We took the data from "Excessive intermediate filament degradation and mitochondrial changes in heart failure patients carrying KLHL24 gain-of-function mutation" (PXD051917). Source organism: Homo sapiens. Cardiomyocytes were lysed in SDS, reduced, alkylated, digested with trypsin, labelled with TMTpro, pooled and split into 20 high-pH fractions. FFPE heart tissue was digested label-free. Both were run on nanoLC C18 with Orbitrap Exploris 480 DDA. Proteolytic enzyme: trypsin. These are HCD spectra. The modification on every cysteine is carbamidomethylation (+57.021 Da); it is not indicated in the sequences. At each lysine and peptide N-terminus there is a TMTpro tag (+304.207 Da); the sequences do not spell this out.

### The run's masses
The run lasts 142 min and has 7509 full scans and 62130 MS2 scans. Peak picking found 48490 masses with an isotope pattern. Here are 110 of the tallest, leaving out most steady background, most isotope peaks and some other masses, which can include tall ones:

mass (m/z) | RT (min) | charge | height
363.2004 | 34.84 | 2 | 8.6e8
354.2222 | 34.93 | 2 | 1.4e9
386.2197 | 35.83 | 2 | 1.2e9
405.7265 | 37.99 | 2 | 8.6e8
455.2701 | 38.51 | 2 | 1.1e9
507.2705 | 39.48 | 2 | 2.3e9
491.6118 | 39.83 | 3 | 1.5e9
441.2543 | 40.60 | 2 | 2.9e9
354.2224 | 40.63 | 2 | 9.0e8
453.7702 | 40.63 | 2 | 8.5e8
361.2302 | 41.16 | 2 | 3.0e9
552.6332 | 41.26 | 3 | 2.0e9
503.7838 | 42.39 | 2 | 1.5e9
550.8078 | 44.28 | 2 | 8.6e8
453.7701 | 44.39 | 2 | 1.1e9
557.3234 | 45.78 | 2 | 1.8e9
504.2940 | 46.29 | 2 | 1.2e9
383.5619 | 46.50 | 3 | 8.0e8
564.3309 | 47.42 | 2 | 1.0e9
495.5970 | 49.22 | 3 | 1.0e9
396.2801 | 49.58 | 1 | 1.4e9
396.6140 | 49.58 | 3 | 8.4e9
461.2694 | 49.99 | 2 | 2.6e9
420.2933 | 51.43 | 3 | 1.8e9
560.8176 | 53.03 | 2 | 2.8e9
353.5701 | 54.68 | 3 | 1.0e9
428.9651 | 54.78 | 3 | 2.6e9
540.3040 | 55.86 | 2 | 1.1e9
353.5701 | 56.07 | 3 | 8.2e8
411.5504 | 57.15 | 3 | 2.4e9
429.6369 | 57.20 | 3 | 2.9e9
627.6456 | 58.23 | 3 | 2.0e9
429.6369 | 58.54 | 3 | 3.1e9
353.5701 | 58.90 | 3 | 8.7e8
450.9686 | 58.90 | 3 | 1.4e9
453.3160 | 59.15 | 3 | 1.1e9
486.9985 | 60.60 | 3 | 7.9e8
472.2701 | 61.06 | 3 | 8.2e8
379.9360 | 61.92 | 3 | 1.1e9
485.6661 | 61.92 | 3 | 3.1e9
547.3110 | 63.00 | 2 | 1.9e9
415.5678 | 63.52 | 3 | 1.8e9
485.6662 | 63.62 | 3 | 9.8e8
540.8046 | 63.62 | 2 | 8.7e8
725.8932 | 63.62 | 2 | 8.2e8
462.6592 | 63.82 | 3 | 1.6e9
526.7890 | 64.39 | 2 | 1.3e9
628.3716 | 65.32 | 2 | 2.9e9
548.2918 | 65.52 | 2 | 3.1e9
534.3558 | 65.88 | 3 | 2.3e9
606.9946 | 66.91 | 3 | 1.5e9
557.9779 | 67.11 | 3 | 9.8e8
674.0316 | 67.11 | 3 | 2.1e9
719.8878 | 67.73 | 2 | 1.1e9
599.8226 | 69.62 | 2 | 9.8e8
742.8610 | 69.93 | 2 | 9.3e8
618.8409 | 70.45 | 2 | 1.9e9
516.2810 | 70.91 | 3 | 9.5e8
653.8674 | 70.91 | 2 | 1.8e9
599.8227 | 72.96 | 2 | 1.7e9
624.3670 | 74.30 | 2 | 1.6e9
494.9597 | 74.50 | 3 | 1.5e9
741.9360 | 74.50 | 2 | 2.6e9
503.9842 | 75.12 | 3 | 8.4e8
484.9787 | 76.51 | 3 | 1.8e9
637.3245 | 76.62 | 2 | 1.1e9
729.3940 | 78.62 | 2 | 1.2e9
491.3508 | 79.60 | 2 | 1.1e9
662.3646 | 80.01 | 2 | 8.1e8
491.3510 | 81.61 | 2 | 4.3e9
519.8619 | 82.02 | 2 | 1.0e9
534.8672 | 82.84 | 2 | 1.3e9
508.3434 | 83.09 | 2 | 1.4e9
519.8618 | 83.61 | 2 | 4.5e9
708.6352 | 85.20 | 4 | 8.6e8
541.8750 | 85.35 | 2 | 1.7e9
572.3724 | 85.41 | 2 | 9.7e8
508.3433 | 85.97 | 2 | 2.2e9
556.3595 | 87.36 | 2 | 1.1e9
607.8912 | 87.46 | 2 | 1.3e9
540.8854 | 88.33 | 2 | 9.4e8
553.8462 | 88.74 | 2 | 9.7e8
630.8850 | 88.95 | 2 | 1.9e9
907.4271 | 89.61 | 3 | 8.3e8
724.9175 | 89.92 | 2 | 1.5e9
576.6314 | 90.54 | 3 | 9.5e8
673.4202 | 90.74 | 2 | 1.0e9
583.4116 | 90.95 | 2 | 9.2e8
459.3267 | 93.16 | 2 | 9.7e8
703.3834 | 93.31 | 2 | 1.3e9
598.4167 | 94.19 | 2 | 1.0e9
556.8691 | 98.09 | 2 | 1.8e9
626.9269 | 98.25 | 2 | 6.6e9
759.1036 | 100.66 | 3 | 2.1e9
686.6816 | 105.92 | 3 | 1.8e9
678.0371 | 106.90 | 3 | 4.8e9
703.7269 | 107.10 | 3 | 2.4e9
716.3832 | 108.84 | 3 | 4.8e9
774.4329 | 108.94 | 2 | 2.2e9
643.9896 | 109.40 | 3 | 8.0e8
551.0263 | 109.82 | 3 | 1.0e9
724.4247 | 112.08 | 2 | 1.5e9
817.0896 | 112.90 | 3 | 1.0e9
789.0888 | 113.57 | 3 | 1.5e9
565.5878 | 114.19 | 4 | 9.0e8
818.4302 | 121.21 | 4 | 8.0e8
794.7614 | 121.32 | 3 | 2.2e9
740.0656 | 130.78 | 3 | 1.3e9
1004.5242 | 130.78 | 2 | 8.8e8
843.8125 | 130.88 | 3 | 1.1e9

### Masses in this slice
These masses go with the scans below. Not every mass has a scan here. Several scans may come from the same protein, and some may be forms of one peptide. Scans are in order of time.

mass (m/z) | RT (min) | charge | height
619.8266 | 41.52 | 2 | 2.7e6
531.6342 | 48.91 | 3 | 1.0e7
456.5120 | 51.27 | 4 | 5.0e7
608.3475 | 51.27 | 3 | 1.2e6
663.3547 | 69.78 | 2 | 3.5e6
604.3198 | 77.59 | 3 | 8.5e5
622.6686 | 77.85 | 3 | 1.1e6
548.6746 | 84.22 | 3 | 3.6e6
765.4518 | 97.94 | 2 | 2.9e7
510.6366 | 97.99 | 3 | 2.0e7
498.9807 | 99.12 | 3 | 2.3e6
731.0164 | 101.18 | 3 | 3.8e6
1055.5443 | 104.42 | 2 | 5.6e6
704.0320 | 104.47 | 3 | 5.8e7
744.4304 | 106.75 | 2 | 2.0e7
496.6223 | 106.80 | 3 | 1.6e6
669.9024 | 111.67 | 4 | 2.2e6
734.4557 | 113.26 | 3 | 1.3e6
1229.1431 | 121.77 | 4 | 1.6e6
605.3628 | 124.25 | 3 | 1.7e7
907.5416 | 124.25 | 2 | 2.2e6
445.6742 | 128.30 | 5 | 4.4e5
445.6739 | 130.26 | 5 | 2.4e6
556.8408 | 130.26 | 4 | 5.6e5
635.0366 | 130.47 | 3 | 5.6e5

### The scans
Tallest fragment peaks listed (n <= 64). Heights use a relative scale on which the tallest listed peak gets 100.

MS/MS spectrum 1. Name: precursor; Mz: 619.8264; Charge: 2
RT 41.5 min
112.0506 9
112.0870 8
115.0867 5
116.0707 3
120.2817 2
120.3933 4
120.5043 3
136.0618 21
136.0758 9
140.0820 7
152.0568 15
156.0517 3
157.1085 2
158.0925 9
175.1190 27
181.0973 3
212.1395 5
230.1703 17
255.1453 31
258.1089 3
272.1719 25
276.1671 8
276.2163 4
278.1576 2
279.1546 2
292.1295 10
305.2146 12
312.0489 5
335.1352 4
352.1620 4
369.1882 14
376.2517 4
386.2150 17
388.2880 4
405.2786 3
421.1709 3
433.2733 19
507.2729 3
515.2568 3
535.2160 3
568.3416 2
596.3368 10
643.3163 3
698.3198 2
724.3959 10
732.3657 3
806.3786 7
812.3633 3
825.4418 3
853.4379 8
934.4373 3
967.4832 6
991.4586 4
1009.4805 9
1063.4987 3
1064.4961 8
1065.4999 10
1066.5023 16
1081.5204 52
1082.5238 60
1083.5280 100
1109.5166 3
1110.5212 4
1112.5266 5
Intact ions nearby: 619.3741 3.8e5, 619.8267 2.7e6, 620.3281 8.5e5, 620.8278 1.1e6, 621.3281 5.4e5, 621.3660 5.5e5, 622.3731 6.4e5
Sequence: QYQENPR - near certain
From: Serine/threonine-protein kinase VRK2 (VRK2, Q86Y07)
Interpreted peaks: 175.1190 -> y_1, 272.1719 -> y_2, 386.2150 -> y_3, 515.2568 -> y_4, 643.3163 -> y_5, 806.3786 -> y_6, 433.2733 -> b_1, 596.3368 -> b_2, 724.3959 -> b_3, 853.4379 -> b_4, 967.4832 -> b_5, 157.1085 -> y_1-H2O, 158.0925 -> y_1-NH3, 255.1453 -> y_2-NH3, 369.1882 -> y_3-NH3, 405.2786 -> a_1, 568.3416 -> a_2, 825.4418 -> a_4, 421.1709 -> YQE internal, 535.2160 -> YQEN internal, 112.0870 -> R-NH3 immonium, 136.0758 -> Y immonium, 305.2146 -> whole tag

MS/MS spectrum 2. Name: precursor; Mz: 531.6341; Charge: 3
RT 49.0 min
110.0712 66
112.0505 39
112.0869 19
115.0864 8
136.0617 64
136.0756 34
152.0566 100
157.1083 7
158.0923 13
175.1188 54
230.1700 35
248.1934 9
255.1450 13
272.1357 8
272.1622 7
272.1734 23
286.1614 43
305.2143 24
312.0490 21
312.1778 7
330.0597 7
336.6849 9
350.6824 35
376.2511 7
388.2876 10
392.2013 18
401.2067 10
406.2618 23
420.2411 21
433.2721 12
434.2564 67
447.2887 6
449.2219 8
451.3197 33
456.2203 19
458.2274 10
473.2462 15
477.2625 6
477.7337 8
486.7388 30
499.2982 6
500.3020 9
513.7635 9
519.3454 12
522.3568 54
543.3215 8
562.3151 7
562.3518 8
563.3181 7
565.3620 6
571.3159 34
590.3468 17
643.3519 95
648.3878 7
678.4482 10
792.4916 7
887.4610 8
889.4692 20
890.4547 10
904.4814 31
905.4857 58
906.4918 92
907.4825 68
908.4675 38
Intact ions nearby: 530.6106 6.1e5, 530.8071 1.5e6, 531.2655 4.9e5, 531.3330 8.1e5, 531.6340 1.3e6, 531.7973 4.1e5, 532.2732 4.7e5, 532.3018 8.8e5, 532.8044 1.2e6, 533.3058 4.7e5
Sequence: EHETNGVAK - near certain
From: Signal transducer and activator of transcription 1-alpha/beta (STAT1, P42224)
Interpreted peaks: 451.3197 -> y_1, 522.3568 -> y_2, 678.4482 -> y_4, 792.4916 -> y_5, 434.2564 -> b_1, 571.3159 -> b_2, 286.1614 -> b_2^2, 350.6824 -> b_3^2, 401.2067 -> b_4^2, 458.2274 -> b_5^2, 486.7388 -> b_6^2, 392.2013 -> b_4-H2O^2, 449.2219 -> b_5-H2O^2, 477.7337 -> b_6-H2O^2, 406.2618 -> a_1, 543.3215 -> a_2, 110.0712 -> H immonium, 305.2143 -> whole tag

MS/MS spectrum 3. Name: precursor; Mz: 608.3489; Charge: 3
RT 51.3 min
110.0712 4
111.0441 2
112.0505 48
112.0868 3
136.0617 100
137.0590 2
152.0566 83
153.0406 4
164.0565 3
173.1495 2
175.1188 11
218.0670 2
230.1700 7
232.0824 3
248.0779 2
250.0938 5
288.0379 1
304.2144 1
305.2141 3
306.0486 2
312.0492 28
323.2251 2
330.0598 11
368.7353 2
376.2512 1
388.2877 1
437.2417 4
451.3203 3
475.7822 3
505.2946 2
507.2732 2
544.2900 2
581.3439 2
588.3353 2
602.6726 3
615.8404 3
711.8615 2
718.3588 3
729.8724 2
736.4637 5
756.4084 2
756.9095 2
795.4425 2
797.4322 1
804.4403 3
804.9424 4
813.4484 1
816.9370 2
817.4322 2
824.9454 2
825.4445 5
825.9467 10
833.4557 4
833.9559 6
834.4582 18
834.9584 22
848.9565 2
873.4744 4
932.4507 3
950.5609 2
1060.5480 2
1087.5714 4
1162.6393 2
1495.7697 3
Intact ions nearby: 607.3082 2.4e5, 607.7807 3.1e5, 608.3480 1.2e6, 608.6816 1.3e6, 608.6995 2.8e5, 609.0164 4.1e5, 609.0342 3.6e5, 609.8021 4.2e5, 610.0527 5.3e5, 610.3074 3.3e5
Sequence: AERPDVDEKR - very likely
From: Cytoplasmic dynein 1 heavy chain 1 (DYNC1H1, Q14204)
Interpreted peaks: 175.1188 -> y_1, 304.2144 -> y_2^2, 736.4637 -> y_3, 368.7353 -> y_3^2, 950.5609 -> y_5, 475.7822 -> y_5^2, 1162.6393 -> y_7, 376.2512 -> b_1, 505.2946 -> b_2, 873.4744 -> b_5, 437.2417 -> b_5^2, 1087.5714 -> b_7, 544.2900 -> b_7^2, 834.4582 -> y_4-NH3, 602.6726 -> prec-NH3^3, 112.0868 -> R-NH3 immonium, 305.2141 -> whole tag

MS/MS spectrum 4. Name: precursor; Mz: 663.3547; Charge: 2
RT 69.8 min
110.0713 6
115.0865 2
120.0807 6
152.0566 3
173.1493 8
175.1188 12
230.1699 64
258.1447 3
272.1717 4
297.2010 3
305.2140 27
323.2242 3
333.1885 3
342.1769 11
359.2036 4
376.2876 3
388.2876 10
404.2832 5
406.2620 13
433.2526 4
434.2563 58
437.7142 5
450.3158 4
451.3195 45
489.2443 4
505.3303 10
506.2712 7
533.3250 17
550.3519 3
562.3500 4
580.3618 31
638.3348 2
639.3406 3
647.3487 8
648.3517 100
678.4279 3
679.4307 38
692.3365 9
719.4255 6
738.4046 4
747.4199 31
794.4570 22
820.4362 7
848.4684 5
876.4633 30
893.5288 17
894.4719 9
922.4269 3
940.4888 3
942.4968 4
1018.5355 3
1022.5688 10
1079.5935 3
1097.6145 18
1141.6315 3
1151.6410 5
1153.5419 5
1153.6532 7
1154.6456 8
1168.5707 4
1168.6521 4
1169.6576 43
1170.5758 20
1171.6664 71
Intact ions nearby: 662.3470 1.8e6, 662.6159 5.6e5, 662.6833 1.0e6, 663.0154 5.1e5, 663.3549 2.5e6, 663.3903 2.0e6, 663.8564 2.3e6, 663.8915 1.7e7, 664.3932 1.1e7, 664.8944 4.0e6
Sequence: VTEGEFPSR - very likely
From: F-box DNA helicase 1 (FBH1, Q8NFZ0)
Interpreted peaks: 175.1188 -> y_1, 359.2036 -> y_3, 506.2712 -> y_4, 692.3365 -> y_6, 922.4269 -> y_8, 404.2832 -> b_1, 505.3303 -> b_2, 820.4362 -> b_5, 342.1769 -> y_3-NH3, 489.2443 -> y_4-NH3, 376.2876 -> a_1, 120.0807 -> F immonium, 305.2140 -> whole tag

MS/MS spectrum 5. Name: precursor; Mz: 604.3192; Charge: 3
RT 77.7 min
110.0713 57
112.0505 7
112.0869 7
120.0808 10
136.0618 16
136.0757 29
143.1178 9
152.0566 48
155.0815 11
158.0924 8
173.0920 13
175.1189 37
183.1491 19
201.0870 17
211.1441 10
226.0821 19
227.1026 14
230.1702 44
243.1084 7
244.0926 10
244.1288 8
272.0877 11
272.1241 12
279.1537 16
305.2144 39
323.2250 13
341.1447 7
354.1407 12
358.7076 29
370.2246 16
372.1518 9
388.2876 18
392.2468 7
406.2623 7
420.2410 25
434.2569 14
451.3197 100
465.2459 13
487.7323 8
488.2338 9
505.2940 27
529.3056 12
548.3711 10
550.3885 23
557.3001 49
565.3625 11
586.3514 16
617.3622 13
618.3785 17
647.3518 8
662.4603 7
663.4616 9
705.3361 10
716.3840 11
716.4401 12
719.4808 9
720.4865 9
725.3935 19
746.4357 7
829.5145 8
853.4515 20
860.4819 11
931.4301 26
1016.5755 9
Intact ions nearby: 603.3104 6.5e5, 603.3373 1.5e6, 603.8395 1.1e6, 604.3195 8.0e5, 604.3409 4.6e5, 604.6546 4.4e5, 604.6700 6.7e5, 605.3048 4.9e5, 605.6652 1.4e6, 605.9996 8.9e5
Sequence: DHPLLPEAEACVR - very likely
From: F-box DNA helicase 1 (FBH1, Q8NFZ0)
Interpreted peaks: 175.1189 -> y_1, 705.3361 -> y_6, 931.4301 -> y_8, 420.2410 -> b_1, 557.3001 -> b_2, 279.1537 -> b_2^2, 158.0924 -> y_1-NH3, 488.2338 -> y_4-NH3, 392.2468 -> a_1, 529.3056 -> a_2, 272.1241 -> AEA internal, 110.0713 -> H immonium, 112.0869 -> R-NH3 immonium, 305.2144 -> whole tag
Likely co-fragmented peptide: EALQNVHEEVALR/3 at m/z 604.67, with 505.2940 -> b_2, 618.3785 -> b_3, 746.4357 -> b_4, 853.4515 -> y_7, 860.4819 -> b_5

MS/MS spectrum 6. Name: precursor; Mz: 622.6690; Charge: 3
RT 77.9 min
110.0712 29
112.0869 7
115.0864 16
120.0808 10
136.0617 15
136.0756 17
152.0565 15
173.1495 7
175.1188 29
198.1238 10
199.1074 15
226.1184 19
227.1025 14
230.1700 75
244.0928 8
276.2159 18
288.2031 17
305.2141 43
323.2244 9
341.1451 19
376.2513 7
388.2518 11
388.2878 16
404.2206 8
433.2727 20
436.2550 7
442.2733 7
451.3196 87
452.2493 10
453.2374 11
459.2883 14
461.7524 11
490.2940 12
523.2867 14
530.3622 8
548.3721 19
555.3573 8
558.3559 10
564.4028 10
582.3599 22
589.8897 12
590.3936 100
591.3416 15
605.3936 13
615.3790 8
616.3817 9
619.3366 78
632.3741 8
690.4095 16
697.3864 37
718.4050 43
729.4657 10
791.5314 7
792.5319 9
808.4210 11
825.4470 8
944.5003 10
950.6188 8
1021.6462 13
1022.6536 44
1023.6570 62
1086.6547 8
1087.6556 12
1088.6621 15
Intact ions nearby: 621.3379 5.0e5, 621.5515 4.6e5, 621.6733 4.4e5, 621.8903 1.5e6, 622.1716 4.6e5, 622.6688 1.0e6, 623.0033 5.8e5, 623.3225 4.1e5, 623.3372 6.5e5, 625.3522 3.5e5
Sequence: QGEVPEPQDMK - near certain
From: Cytoplasmic dynein 1 heavy chain 1 (DYNC1H1, Q14204)
Interpreted peaks: 451.3196 -> y_1, 582.3599 -> y_2, 697.3864 -> y_3, 825.4470 -> y_4, 461.7524 -> y_5^2, 433.2727 -> b_1, 490.2940 -> b_2, 619.3366 -> b_3, 718.4050 -> b_4, 944.5003 -> b_6, 808.4210 -> y_4-NH3, 404.2206 -> y_4-H2O^2, 453.2374 -> y_5-NH3^2, 591.3416 -> a_3, 690.4095 -> a_4, 341.1451 -> PQD internal, 305.2141 -> whole tag

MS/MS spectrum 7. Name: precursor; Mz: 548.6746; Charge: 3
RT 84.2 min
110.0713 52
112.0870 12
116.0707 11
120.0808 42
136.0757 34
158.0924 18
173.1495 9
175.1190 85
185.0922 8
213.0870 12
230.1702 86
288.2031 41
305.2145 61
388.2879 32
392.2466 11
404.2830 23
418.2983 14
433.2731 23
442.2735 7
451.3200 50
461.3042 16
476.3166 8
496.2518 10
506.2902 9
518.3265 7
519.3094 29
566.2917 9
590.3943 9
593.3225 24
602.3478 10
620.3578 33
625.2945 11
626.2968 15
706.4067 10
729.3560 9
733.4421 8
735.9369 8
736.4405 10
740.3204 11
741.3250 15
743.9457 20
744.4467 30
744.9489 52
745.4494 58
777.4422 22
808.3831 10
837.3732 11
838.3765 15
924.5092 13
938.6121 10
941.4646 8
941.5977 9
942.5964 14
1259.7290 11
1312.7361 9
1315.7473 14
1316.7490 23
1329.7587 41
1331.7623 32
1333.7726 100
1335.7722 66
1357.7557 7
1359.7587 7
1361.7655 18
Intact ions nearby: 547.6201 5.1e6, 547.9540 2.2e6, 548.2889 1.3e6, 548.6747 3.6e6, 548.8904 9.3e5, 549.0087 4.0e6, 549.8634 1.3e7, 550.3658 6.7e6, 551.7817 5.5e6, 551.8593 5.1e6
Sequence: SNSLAFIKR - near certain
From: Cytoplasmic dynein 1 heavy chain 1 (DYNC1H1, Q14204)
Interpreted peaks: 175.1190 -> y_1, 938.6121 -> y_5, 392.2466 -> b_1, 506.2902 -> b_2, 593.3225 -> b_3, 706.4067 -> b_4, 777.4422 -> b_5, 924.5092 -> b_6, 158.0924 -> y_1-NH3, 590.3943 -> y_2-NH3, 112.0870 -> R-NH3 immonium, 120.0808 -> F immonium, 305.2145 -> whole tag
Likely co-fragmented peptide: VDTIAPDESFSR/3 at m/z 547.62, with 496.2518 -> y_4, 519.3094 -> b_2, 620.3578 -> b_3, 625.2945 -> y_5, 733.4421 -> b_4, 740.3204 -> y_6, 837.3732 -> y_7

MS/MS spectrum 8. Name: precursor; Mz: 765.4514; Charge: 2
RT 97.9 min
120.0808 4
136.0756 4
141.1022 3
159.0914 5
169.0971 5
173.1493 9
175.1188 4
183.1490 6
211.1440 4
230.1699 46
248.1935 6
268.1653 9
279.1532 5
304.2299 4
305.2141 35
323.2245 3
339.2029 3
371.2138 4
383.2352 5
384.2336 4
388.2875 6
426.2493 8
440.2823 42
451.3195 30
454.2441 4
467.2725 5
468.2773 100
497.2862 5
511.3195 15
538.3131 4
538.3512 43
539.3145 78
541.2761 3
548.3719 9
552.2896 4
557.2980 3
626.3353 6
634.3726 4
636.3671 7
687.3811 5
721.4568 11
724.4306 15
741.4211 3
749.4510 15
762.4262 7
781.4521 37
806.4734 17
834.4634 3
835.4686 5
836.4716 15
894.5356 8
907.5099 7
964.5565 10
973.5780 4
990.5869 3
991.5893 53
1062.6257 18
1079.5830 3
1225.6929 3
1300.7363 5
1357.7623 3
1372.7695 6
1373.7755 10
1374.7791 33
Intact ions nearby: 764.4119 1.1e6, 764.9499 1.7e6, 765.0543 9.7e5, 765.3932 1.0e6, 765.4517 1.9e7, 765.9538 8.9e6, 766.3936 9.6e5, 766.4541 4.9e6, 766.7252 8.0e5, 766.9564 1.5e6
Sequence: YAPLGWSK - near certain
From: Cytoplasmic dynein 1 heavy chain 1 (DYNC1H1, Q14204)
Interpreted peaks: 451.3195 -> y_1, 538.3512 -> y_2, 724.4306 -> y_3, 781.4521 -> y_4, 894.5356 -> y_5, 991.5893 -> y_6, 1062.6257 -> y_7, 468.2773 -> b_1, 539.3145 -> b_2, 636.3671 -> b_3, 749.4510 -> b_4, 806.4734 -> b_5, 1079.5830 -> b_7, 973.5780 -> y_6-H2O, 440.2823 -> a_1, 511.3195 -> a_2, 721.4568 -> a_4, 141.1022 -> AP-CO internal, 169.0971 -> AP internal, 183.1490 -> PL-CO internal, 211.1440 -> PL internal, 268.1653 -> PLG internal, 339.2029 -> APLG internal, 454.2441 -> PLGW internal, 541.2761 -> PLGWS internal, 136.0756 -> Y immonium, 159.0914 -> W immonium, 305.2141 -> whole tag

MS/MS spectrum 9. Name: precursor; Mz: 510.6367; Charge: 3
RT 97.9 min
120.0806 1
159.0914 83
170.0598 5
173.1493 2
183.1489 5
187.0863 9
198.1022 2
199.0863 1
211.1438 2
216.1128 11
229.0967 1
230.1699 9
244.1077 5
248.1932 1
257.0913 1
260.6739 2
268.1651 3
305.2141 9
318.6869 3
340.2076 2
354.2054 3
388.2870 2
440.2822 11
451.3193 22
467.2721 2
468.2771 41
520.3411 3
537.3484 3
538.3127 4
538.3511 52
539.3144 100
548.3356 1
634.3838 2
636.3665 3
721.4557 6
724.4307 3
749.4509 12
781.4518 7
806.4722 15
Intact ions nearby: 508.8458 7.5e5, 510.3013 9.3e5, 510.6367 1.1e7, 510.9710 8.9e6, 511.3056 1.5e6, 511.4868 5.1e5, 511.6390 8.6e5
Same neutral mass as scan 8, in a different charge state and at about the same time. Shared peaks include that scan's b_2, b_3, b_4, b_5, y_1, y_2, y_3 and y_4.
Sequence: YAPLGWSK - near certain
From: Cytoplasmic dynein 1 heavy chain 1 (DYNC1H1, Q14204)
Interpreted peaks: 451.3193 -> y_1, 538.3511 -> y_2, 724.4307 -> y_3, 781.4518 -> y_4, 468.2771 -> b_1, 539.3144 -> b_2, 636.3665 -> b_3, 749.4509 -> b_4, 806.4722 -> b_5, 520.3411 -> y_2-H2O, 260.6739 -> y_2-H2O^2, 354.2054 -> y_3-NH3^2, 440.2822 -> a_1, 721.4557 -> a_4, 183.1489 -> PL-CO internal, 211.1438 -> PL internal, 216.1128 -> GW-CO internal, 244.1077 -> GW internal, 268.1651 -> PLG internal, 159.0914 -> W immonium, 305.2141 -> whole tag

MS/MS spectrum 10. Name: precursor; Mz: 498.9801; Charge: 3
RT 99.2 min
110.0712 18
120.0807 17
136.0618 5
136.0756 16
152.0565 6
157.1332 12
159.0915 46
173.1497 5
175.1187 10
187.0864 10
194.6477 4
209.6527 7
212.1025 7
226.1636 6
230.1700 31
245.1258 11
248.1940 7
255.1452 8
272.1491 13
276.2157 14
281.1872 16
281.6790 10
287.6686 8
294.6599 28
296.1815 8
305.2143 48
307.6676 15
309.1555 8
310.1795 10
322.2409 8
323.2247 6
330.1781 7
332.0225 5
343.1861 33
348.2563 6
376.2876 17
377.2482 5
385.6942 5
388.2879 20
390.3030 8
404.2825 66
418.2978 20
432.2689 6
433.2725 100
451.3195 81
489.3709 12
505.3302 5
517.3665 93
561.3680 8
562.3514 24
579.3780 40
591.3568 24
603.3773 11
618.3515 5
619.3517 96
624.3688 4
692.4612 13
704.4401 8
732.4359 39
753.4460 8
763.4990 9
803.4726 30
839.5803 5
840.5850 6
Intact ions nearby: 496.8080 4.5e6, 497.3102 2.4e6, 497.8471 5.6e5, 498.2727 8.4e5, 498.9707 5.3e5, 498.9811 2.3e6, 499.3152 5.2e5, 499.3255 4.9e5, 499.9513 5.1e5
Sequence: QWLAIQK - near certain
From: Protein AATF (AATF, Q9NY61)
Interpreted peaks: 451.3195 -> y_1, 226.1636 -> y_1^2, 579.3780 -> y_2, 692.4612 -> y_3, 763.4990 -> y_4, 433.2725 -> b_1, 619.3517 -> b_2, 732.4359 -> b_3, 803.4726 -> b_4, 561.3680 -> y_2-H2O, 562.3514 -> y_2-NH3, 281.6790 -> y_2-NH3^2, 591.3568 -> a_2, 704.4401 -> a_3, 159.0915 -> W immonium, 305.2143 -> whole tag

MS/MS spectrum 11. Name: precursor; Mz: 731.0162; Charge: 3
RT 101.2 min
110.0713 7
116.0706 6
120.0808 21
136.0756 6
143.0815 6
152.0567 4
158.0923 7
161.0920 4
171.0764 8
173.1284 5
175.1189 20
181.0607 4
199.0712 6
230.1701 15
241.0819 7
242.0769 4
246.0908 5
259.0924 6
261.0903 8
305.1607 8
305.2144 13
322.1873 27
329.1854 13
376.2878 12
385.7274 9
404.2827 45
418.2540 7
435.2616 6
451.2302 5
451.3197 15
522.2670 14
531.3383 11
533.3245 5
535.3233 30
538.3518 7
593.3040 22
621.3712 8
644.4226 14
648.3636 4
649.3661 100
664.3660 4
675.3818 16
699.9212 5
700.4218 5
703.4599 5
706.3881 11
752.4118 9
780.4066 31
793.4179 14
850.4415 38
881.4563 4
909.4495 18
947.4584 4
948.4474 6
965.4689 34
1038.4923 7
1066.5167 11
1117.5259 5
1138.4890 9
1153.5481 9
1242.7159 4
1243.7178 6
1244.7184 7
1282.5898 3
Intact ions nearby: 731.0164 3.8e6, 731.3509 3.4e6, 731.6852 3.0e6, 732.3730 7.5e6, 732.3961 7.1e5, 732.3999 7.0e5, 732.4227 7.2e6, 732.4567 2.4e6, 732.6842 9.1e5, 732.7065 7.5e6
Sequence: VMNMEESTN(deam)GSLAAEFR - near certain
From: Signal transducer and activator of transcription 1-alpha/beta (STAT1, P42224)
Interpreted peaks: 175.1189 -> y_1, 322.1873 -> y_2, 451.2302 -> y_3, 522.2670 -> y_4, 593.3040 -> y_5, 706.3881 -> y_6, 793.4179 -> y_7, 850.4415 -> y_8, 965.4689 -> y_9, 1066.5167 -> y_10, 1153.5481 -> y_11, 1282.5898 -> y_12, 404.2827 -> b_1, 535.3233 -> b_2, 649.3661 -> b_3, 780.4066 -> b_4, 909.4495 -> b_5, 1038.4923 -> b_6, 158.0923 -> y_1-NH3, 305.1607 -> y_2-NH3, 947.4584 -> y_9-H2O, 948.4474 -> y_9-NH3, 376.2878 -> a_1, 621.3712 -> a_3, 752.4118 -> a_4, 881.4563 -> a_5, 143.0815 -> AA internal, 241.0819 -> EE-H2O internal, 246.0908 -> MN internal, 259.0924 -> EE internal, 261.0903 -> ME internal, 120.0808 -> F immonium, 305.2144 -> whole tag

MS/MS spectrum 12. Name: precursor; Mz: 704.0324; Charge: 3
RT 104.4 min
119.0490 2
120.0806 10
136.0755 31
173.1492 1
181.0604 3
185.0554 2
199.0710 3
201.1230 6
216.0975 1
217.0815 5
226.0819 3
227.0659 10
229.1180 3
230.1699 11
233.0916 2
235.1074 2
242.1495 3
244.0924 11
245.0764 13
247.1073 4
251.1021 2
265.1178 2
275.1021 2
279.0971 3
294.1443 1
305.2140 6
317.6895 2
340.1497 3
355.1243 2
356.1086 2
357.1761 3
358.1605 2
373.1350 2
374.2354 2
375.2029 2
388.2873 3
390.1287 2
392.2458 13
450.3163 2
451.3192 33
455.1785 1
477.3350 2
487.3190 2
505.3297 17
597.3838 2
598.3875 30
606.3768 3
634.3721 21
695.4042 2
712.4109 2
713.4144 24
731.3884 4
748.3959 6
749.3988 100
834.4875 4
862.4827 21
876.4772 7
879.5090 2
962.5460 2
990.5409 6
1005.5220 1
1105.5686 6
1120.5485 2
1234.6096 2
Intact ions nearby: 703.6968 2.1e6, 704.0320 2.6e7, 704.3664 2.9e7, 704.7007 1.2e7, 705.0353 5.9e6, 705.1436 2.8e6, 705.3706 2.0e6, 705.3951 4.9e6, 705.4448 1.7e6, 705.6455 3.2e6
Sequence: SLEDLQDEYDFK - near certain
From: Signal transducer and activator of transcription 1-alpha/beta (STAT1, P42224)
Interpreted peaks: 451.3192 -> y_1, 598.3875 -> y_2, 713.4144 -> y_3, 876.4772 -> y_4, 1005.5220 -> y_5, 1120.5485 -> y_6, 392.2458 -> b_1, 505.3297 -> b_2, 634.3721 -> b_3, 749.3988 -> b_4, 862.4827 -> b_5, 990.5409 -> b_6, 1105.5686 -> b_7, 1234.6096 -> b_8, 695.4042 -> y_3-H2O, 487.3190 -> b_2-H2O, 731.3884 -> b_4-H2O, 477.3350 -> a_2, 606.3768 -> a_3, 834.4875 -> a_5, 962.5460 -> a_6, 201.1230 -> DL-CO internal, 216.0975 -> QD-CO internal, 217.0815 -> ED-CO internal, 227.0659 -> ED-H2O internal, 229.1180 -> DL internal, 242.1495 -> LQ internal, 244.0924 -> QD internal, 245.0764 -> ED internal, 251.1021 -> YD-CO internal, 279.0971 -> YD internal, 340.1497 -> LED-H2O internal, 355.1243 -> QDE-H2O internal, 357.1761 -> DLQ internal, 358.1605 -> LED internal, 373.1350 -> QDE internal, 120.0806 -> F immonium, 136.0755 -> Y immonium, 305.2140 -> whole tag

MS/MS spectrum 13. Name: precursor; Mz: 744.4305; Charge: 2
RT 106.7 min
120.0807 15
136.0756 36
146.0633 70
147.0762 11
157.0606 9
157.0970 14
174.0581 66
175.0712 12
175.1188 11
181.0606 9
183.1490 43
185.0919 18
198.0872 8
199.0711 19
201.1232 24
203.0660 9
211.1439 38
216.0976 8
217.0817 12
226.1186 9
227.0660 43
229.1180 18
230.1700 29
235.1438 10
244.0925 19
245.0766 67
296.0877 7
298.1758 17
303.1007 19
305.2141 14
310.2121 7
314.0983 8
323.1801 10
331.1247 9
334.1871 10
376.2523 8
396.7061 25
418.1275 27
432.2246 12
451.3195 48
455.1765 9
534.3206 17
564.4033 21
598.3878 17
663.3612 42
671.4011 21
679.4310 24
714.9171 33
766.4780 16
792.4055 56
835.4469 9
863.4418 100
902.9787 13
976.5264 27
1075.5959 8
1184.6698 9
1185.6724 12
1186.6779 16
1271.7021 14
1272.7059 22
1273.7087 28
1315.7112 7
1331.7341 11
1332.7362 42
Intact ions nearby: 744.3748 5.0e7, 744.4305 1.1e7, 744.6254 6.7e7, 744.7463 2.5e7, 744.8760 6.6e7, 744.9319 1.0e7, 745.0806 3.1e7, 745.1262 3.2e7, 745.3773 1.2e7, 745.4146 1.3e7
Sequence: VTFVNFTVTR - toss-up
From: Cytoplasmic dynein 1 heavy chain 1 (DYNC1H1, Q14204), if the peptide is right
Interpreted peaks: 175.1188 -> y_1, 120.0807 -> F immonium, 305.2141 -> whole tag
Likely co-fragmented peptide: AGTEEAIVYSDIDLK/3 at m/z 744.75, with 451.3195 -> y_1, 534.3206 -> b_3, 564.4033 -> y_2, 663.3612 -> b_4, 679.4310 -> y_3, 792.4055 -> b_5, 863.4418 -> b_6, 976.5264 -> b_7, 1075.5959 -> b_8

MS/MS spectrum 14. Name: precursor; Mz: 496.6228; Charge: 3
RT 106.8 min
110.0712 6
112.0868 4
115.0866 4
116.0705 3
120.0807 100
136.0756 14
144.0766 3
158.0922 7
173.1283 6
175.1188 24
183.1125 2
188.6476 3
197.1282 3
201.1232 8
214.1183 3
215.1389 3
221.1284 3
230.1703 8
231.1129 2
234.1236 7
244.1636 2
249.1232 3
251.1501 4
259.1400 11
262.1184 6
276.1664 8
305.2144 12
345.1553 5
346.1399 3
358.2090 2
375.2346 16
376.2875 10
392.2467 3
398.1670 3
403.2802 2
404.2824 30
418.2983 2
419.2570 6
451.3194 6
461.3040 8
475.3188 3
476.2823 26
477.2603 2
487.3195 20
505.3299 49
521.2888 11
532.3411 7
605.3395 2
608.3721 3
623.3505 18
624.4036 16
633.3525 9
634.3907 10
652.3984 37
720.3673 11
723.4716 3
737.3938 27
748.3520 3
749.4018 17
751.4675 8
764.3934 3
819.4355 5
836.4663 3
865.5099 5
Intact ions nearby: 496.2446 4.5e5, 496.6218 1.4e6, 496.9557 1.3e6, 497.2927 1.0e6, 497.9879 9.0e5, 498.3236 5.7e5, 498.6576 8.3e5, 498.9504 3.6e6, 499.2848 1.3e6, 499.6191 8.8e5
Sequence: VTFVNFTVTR - near certain
From: Cytoplasmic dynein 1 heavy chain 1 (DYNC1H1, Q14204)
Interpreted peaks: 175.1188 -> y_1, 276.1664 -> y_2, 375.2346 -> y_3, 476.2823 -> y_4, 623.3505 -> y_5, 737.3938 -> y_6, 836.4663 -> y_7, 404.2824 -> b_1, 505.3299 -> b_2, 652.3984 -> b_3, 751.4675 -> b_4, 865.5099 -> b_5, 158.0922 -> y_1-NH3, 259.1400 -> y_2-NH3, 358.2090 -> y_3-NH3, 605.3395 -> y_5-H2O, 720.3673 -> y_6-NH3, 819.4355 -> y_7-NH3, 487.3195 -> b_2-H2O, 634.3907 -> b_3-H2O, 376.2875 -> a_1, 624.4036 -> a_3, 723.4716 -> a_4, 173.1283 -> TV-CO internal, 183.1125 -> TV-H2O internal, 201.1232 -> TV internal, 214.1183 -> VN internal, 221.1284 -> TF-CO internal, 231.1129 -> TF-H2O internal, 234.1236 -> NF-CO internal, 249.1232 -> TF internal, 262.1184 -> NF internal, 112.0868 -> R-NH3 immonium, 120.0807 -> F immonium, 305.2144 -> whole tag

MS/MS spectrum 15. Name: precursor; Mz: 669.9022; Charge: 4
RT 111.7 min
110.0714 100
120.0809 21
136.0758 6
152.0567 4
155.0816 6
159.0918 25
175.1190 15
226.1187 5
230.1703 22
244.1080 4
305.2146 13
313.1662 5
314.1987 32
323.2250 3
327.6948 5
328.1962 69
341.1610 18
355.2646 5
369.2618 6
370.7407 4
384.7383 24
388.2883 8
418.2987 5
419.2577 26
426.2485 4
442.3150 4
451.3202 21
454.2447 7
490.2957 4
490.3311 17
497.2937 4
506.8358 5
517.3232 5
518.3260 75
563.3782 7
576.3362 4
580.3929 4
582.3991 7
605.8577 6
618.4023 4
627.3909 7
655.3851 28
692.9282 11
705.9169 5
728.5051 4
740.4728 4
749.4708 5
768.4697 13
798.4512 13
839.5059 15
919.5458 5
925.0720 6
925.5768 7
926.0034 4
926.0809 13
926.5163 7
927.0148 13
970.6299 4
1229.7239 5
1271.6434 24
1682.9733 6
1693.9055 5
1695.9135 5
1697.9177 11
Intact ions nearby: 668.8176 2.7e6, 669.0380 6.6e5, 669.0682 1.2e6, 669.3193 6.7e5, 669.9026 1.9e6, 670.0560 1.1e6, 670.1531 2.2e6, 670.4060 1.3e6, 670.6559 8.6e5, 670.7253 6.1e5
Sequence: NVHLAPGWLMQLEKK - near certain
From: Cytoplasmic dynein 1 heavy chain 1 (DYNC1H1, Q14204)
Interpreted peaks: 451.3202 -> y_1, 442.3150 -> y_2^2, 506.8358 -> y_3^2, 563.3782 -> y_4^2, 692.9282 -> y_6^2, 749.4708 -> y_7^2, 919.5458 -> y_10^2, 419.2577 -> b_1, 518.3260 -> b_2, 655.3851 -> b_3, 328.1962 -> b_3^2, 768.4697 -> b_4, 384.7383 -> b_4^2, 839.5059 -> b_5, 497.2937 -> b_7^2, 618.4023 -> y_5-H2O^2, 490.3311 -> a_2, 627.3909 -> a_3, 740.4728 -> a_4, 155.0816 -> PG internal, 226.1187 -> APG internal, 244.1080 -> GW internal, 341.1610 -> PGW internal, 454.2447 -> PGWL internal, 110.0714 -> H immonium, 159.0918 -> W immonium, 305.2146 -> whole tag

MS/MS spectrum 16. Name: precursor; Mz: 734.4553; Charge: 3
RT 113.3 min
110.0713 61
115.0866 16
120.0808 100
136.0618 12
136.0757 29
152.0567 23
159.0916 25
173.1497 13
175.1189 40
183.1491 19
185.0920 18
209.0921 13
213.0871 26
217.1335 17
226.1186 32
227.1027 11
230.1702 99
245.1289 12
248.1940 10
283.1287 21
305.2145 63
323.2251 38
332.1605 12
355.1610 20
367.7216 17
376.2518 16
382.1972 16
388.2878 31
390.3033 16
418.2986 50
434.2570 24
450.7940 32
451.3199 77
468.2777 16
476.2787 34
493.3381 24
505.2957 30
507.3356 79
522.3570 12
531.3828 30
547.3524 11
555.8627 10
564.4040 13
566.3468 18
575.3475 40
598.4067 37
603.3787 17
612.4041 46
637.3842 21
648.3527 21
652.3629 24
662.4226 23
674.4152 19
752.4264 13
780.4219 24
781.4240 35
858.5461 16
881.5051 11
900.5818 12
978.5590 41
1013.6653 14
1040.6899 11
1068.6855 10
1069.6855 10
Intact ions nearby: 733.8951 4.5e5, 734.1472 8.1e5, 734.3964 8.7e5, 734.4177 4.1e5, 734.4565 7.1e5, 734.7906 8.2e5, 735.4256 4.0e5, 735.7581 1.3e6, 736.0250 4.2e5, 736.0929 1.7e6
Sequence: YKLPIPFPEGK - near certain
From: Serine/threonine-protein kinase VRK2 (VRK2, Q86Y07)
Interpreted peaks: 451.3199 -> y_1, 637.3842 -> y_3, 367.7216 -> y_4^2, 881.5051 -> y_5, 978.5590 -> y_6, 468.2777 -> b_1, 900.5818 -> b_2, 450.7940 -> b_2^2, 1013.6653 -> b_3, 507.3356 -> b_3^2, 555.8627 -> b_4^2, 612.4041 -> b_5^2, 858.5461 -> y_10-H2O^2, 547.3524 -> b_4-NH3^2, 120.0808 -> F immonium, 136.0757 -> Y immonium, 305.2145 -> whole tag

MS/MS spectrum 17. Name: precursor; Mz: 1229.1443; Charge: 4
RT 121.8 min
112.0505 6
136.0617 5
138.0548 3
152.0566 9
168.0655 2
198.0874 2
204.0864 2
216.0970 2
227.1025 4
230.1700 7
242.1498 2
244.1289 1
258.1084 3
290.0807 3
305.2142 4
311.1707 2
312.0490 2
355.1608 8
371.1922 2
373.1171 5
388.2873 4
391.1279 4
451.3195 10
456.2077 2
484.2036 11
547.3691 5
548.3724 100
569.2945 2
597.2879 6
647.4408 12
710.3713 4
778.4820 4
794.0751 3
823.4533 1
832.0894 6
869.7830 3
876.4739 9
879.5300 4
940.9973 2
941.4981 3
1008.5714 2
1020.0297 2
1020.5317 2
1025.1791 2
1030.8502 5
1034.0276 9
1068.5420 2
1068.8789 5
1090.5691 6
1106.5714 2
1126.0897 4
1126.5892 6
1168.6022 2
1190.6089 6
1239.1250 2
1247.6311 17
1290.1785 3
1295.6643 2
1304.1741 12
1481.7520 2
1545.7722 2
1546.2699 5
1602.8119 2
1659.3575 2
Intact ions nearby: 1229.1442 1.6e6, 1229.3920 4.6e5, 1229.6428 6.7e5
Sequence: EKEERGEAVDEGEIAENLPEQEILIQSVCETMVPK via the M+2 peak - very likely; alternatively EKEERGEAVDEGEIAENLPEQ(deam)EILIQSVCETMVPK via the M+1 peak - long shot
The 1 Da shift has two readings: isotope or deamidation.
From: Cytoplasmic dynein 1 heavy chain 1 (DYNC1H1, Q14204)
Interpreted peaks (best match): 451.3195 -> y_1, 548.3724 -> y_2, 647.4408 -> y_3, 778.4820 -> y_4, 879.5300 -> y_5, 1008.5714 -> y_6, 1168.6022 -> y_7, 876.4739 -> b_10^2, 940.9973 -> b_11^2, 1034.0276 -> b_13^2, 1090.5691 -> b_14^2, 1126.0897 -> b_15^2, 1190.6089 -> b_16^2, 794.0751 -> b_16^3, 1247.6311 -> b_17^2, 832.0894 -> b_17^3, 1304.1741 -> b_18^2, 869.7830 -> b_18^3, 1545.7722 -> b_22^2, 1030.8502 -> b_22^3, 1068.5420 -> b_23^3, 1239.1250 -> b_17-NH3^2, 1295.6643 -> b_18-NH3^2, 198.0874 -> QS-H2O internal, 216.0970 -> QS internal, 227.1025 -> PE internal, 242.1498 -> IQ internal, 258.1084 -> EQ internal, 290.0807 -> CE internal, 355.1608 -> PEQ internal, 371.1922 -> QEI internal, 373.1171 -> CET-H2O internal, 391.1279 -> CET internal, 484.2036 -> PEQE internal, 597.2879 -> PEQEI internal, 710.3713 -> PEQEIL internal, 305.2142 -> whole tag, 941.4981 -> b_11^2 iso1, 1068.8789 -> b_23^3 iso1, 1126.5892 -> b_15^2 iso1, 1546.2699 -> b_22^2 iso1

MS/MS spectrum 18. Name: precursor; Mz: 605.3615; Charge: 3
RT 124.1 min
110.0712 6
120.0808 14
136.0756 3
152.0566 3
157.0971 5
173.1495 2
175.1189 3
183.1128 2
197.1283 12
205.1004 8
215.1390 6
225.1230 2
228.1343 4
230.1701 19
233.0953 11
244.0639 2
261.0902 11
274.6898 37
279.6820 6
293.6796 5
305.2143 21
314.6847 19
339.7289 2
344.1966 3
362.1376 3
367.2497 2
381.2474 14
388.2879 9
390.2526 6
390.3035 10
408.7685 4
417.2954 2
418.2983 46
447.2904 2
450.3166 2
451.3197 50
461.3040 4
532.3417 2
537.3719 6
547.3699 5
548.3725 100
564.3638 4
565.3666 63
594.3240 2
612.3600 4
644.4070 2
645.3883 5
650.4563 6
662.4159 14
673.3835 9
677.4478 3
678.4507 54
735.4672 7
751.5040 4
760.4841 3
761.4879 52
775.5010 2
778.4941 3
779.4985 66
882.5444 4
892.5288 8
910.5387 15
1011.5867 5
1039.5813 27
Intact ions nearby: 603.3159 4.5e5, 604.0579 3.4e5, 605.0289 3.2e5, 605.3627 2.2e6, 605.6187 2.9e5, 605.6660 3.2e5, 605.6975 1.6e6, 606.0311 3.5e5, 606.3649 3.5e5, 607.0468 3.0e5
Sequence: LFLTMEINPK - near certain
From: Cytoplasmic dynein 1 heavy chain 1 (DYNC1H1, Q14204)
Interpreted peaks: 451.3197 -> y_1, 548.3725 -> y_2, 274.6898 -> y_2^2, 662.4159 -> y_3, 775.5010 -> y_4, 418.2983 -> b_1, 565.3666 -> b_2, 678.4507 -> b_3, 779.4985 -> b_4, 910.5387 -> b_5, 1039.5813 -> b_6, 644.4070 -> y_3-H2O, 645.3883 -> y_3-NH3, 761.4879 -> b_4-H2O, 892.5288 -> b_5-H2O, 390.3035 -> a_1, 537.3719 -> a_2, 650.4563 -> a_3, 751.5040 -> a_4, 882.5444 -> a_5, 1011.5867 -> a_6, 197.1283 -> LT-H2O internal, 205.1004 -> TM-CO internal, 215.1390 -> LT internal, 228.1343 -> IN internal, 233.0953 -> TM internal, 261.0902 -> ME internal, 362.1376 -> TME internal, 120.0808 -> F immonium, 305.2143 -> whole tag

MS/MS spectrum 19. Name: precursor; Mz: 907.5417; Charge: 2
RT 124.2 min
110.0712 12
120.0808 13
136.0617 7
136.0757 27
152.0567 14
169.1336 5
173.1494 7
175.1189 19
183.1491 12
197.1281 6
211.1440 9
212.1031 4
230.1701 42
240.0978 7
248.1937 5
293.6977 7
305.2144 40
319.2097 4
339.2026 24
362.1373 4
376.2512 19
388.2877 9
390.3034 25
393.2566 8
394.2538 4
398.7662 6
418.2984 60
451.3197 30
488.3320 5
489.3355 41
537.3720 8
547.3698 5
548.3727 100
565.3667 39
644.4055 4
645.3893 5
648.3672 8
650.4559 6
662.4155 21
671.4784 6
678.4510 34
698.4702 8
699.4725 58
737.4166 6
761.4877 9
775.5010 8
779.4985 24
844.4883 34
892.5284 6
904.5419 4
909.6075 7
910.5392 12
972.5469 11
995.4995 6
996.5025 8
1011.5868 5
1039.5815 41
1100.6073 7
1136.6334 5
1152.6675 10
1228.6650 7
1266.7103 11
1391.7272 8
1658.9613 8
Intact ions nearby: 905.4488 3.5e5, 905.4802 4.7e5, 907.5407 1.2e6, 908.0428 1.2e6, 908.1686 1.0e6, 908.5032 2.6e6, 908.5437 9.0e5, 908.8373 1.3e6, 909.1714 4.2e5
The same neutral mass as scan 18, at another charge and at about the same time. The peaks in common include that scan's b_3, b_4, b_5, b_6, y_1, y_2, y_3 and y_4.
Sequence: LFLTMEINPK - near certain
From: Cytoplasmic dynein 1 heavy chain 1 (DYNC1H1, Q14204)
Interpreted peaks: 451.3197 -> y_1, 548.3727 -> y_2, 662.4155 -> y_3, 775.5010 -> y_4, 904.5419 -> y_5, 1136.6334 -> y_7, 418.2984 -> b_1, 565.3667 -> b_2, 678.4510 -> b_3, 779.4985 -> b_4, 910.5392 -> b_5, 1039.5815 -> b_6, 1152.6675 -> b_7, 1266.7103 -> b_8, 644.4055 -> y_3-H2O, 645.3893 -> y_3-NH3, 761.4877 -> b_4-H2O, 892.5284 -> b_5-H2O, 390.3034 -> a_1, 537.3720 -> a_2, 650.4559 -> a_3, 1011.5868 -> a_6, 212.1031 -> NP internal, 362.1373 -> TME internal, 120.0808 -> F immonium, 305.2144 -> whole tag
Likely co-fragmented peptide: AIPLPIQMYYQQQPVSTSVVR/3 at m/z 908.17, with 175.1189 -> y_1, 489.3355 -> b_2, 648.3672 -> y_6, 699.4725 -> b_4, 844.4883 -> y_8, 909.6075 -> b_6, 972.5469 -> y_9, 1100.6073 -> y_10, 1228.6650 -> y_11, 1391.7272 -> y_12

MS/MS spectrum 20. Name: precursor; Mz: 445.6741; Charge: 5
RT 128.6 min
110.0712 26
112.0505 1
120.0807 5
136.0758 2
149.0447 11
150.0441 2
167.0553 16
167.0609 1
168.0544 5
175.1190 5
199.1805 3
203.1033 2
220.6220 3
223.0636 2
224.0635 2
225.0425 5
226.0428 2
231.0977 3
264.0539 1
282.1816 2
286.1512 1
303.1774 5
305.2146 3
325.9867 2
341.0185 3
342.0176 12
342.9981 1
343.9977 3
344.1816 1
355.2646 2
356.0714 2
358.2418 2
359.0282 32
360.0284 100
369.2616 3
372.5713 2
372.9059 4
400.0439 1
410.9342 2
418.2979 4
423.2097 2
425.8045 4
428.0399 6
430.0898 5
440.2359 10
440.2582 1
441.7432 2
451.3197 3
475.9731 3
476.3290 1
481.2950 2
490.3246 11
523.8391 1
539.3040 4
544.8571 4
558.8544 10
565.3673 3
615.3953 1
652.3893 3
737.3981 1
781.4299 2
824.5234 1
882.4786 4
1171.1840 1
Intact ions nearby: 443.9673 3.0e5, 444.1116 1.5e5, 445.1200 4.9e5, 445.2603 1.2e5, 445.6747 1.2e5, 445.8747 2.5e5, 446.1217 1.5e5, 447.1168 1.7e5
Sequence: KLEHLITELVHQR - near certain
From: Cytoplasmic dynein 1 heavy chain 1 (DYNC1H1, Q14204)
Interpreted peaks: 175.1190 -> y_1, 303.1774 -> y_2, 440.2359 -> y_3, 220.6220 -> y_3^2, 539.3040 -> y_4, 652.3893 -> y_5, 781.4299 -> y_6, 882.4786 -> y_7, 441.7432 -> y_7^2, 369.2616 -> b_1^2, 425.8045 -> b_2^2, 490.3246 -> b_3^2, 558.8544 -> b_4^2, 372.9059 -> b_4^3, 615.3953 -> b_5^2, 286.1512 -> y_2-NH3, 423.2097 -> y_3-NH3, 344.1816 -> ITE internal, 110.0712 -> H immonium, 305.2146 -> whole tag

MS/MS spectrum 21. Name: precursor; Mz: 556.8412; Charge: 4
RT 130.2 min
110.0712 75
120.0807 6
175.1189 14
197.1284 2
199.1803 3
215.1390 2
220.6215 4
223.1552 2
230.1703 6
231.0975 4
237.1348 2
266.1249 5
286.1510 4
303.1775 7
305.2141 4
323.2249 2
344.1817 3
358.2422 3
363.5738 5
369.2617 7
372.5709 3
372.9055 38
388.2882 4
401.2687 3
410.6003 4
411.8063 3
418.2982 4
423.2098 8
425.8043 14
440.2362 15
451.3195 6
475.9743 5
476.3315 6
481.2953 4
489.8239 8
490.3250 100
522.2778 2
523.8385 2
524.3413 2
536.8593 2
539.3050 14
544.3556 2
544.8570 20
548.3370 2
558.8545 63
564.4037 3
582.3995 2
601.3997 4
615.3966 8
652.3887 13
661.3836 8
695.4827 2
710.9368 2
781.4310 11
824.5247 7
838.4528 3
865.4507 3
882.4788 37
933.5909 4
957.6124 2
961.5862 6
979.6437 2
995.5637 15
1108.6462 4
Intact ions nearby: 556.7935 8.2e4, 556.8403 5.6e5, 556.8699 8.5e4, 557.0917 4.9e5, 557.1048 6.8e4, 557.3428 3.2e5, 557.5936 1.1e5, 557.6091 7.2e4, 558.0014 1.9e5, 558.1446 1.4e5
The same neutral mass as scan 20, in a different charge state, but 2 min later. Shared peaks include scan 20's y_1, y_2, y_3, y_3^2, y_4, y_5, y_6 and y_7.
Sequence: KLEHLITELVHQR - near certain
From: Cytoplasmic dynein 1 heavy chain 1 (DYNC1H1, Q14204)
Interpreted peaks: 175.1189 -> y_1, 303.1775 -> y_2, 440.2362 -> y_3, 220.6215 -> y_3^2, 539.3050 -> y_4, 652.3887 -> y_5, 781.4310 -> y_6, 882.4788 -> y_7, 995.5637 -> y_8, 1108.6462 -> y_9, 369.2617 -> b_1^2, 425.8043 -> b_2^2, 979.6437 -> b_3, 490.3250 -> b_3^2, 558.8545 -> b_4^2, 372.9055 -> b_4^3, 615.3966 -> b_5^2, 410.6003 -> b_5^3, 961.5862 -> b_11^2, 286.1510 -> y_2-NH3, 423.2098 -> y_3-NH3, 522.2778 -> y_4-NH3, 865.4507 -> y_7-NH3, 197.1284 -> IT-H2O internal, 215.1390 -> IT internal, 231.0975 -> TE internal, 237.1348 -> VH internal, 266.1249 -> HQ internal, 344.1817 -> ITE internal, 110.0712 -> H immonium, 305.2141 -> whole tag

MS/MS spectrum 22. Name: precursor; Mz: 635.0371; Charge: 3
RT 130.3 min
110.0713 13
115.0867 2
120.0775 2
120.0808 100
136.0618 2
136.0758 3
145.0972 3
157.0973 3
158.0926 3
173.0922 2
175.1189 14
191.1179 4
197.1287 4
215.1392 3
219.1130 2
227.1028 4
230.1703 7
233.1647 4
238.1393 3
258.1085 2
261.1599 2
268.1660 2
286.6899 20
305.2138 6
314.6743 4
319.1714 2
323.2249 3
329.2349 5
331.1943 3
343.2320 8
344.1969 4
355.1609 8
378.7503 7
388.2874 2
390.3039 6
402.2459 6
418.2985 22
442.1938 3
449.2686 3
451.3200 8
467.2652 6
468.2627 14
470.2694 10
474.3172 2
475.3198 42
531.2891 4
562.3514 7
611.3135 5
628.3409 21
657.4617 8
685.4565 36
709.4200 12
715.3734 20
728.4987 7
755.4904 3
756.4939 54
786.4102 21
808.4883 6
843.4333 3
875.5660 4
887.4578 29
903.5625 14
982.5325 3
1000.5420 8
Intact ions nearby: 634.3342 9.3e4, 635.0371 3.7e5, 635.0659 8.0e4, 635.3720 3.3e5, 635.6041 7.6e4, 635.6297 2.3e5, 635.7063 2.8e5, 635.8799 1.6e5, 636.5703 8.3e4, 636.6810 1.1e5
Sequence: IGPLAFLTASPEQVR - near certain
From: F-box DNA helicase 1 (FBH1, Q8NFZ0)
Interpreted peaks: 175.1189 -> y_1, 402.2459 -> y_3, 531.2891 -> y_4, 628.3409 -> y_5, 314.6743 -> y_5^2, 715.3734 -> y_6, 786.4102 -> y_7, 887.4578 -> y_8, 1000.5420 -> y_9, 418.2985 -> b_1, 475.3198 -> b_2, 685.4565 -> b_4, 756.4939 -> b_5, 903.5625 -> b_6, 158.0926 -> y_1-NH3, 611.3135 -> y_5-NH3, 982.5325 -> y_9-H2O, 390.3039 -> a_1, 657.4617 -> a_4, 728.4987 -> a_5, 875.5660 -> a_6, 145.0972 -> TA-CO internal, 173.0922 -> TA internal, 191.1179 -> AF-CO internal, 197.1287 -> LT-H2O internal, 215.1392 -> LT internal, 219.1130 -> AF internal, 227.1028 -> PE internal, 233.1647 -> FL-CO internal, 258.1085 -> EQ internal, 261.1599 -> FL internal, 268.1660 -> GPL internal, 355.1609 -> PEQ internal, 442.1938 -> SPEQ internal, 120.0808 -> F immonium, 305.2138 -> whole tag

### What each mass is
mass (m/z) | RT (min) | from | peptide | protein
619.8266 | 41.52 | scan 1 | QYQENPR | VRK2
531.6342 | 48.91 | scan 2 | EHETNGVAK | STAT1
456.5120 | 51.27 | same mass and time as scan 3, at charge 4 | AERPDVDEKR | DYNC1H1
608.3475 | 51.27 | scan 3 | AERPDVDEKR | DYNC1H1
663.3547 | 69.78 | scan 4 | VTEGEFPSR | FBH1
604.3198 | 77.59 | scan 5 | DHPLLPEAEACVR | FBH1
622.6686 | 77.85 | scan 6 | QGEVPEPQDMK | DYNC1H1
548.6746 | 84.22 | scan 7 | SNSLAFIKR | DYNC1H1
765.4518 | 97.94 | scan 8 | YAPLGWSK | DYNC1H1
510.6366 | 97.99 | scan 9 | YAPLGWSK | DYNC1H1
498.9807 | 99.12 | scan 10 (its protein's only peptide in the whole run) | QWLAIQK | AATF (rests on one peptide)
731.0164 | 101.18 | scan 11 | VMNMEESTN(deam)GSLAAEFR | STAT1
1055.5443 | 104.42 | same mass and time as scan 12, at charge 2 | SLEDLQDEYDFK | STAT1
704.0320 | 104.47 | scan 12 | SLEDLQDEYDFK | STAT1
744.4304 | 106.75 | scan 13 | VTFVNFTVTR (uncertain) | DYNC1H1, if the peptide is right
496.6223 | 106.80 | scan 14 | VTFVNFTVTR | DYNC1H1
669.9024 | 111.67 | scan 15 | NVHLAPGWLMQLEKK | DYNC1H1
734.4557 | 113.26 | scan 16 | YKLPIPFPEGK | VRK2
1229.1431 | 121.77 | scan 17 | EKEERGEAVDEGEIAENLPEQEILIQSVCETMVPK via the M+2 peak | DYNC1H1
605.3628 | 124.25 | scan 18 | LFLTMEINPK | DYNC1H1
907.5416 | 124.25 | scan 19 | LFLTMEINPK | DYNC1H1
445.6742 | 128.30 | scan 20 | KLEHLITELVHQR | DYNC1H1
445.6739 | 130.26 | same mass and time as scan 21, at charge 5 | KLEHLITELVHQR | DYNC1H1
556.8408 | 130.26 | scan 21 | KLEHLITELVHQR | DYNC1H1
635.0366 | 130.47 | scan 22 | IGPLAFLTASPEQVR | FBH1

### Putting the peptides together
- Scans 1 and 16: 2 peptides of Serine/threonine-protein kinase VRK2 (VRK2, Q86Y07). These scans cover residues 9-19 and 201-207 of its 508 residues.
- Scans 2, 11 and 12: 3 peptides of Signal transducer and activator of transcription 1-alpha/beta (STAT1, P42224). These scans cover residues 162-173, 181-189 and 389-405 of its 750 residues.
- Scans 3, 6, 7, 8, 9, 14, 15, 17, 18, 19, 20 and 21: 9 peptides of Cytoplasmic dynein 1 heavy chain 1 (DYNC1H1, Q14204). These scans cover residues 113-121, 496-506, 1807-1819, 2114-2148, 3696-3705, 3719-3728, 4098-4112, 4124-4133 and 4196-4203 of its 4646 residues. Scan 13 may belong here too.
- Scans 4, 5 and 22: 3 peptides of F-box DNA helicase 1 (FBH1, Q8NFZ0). These scans cover residues 317-329, 761-769 and 1007-1021 of its 1043 residues.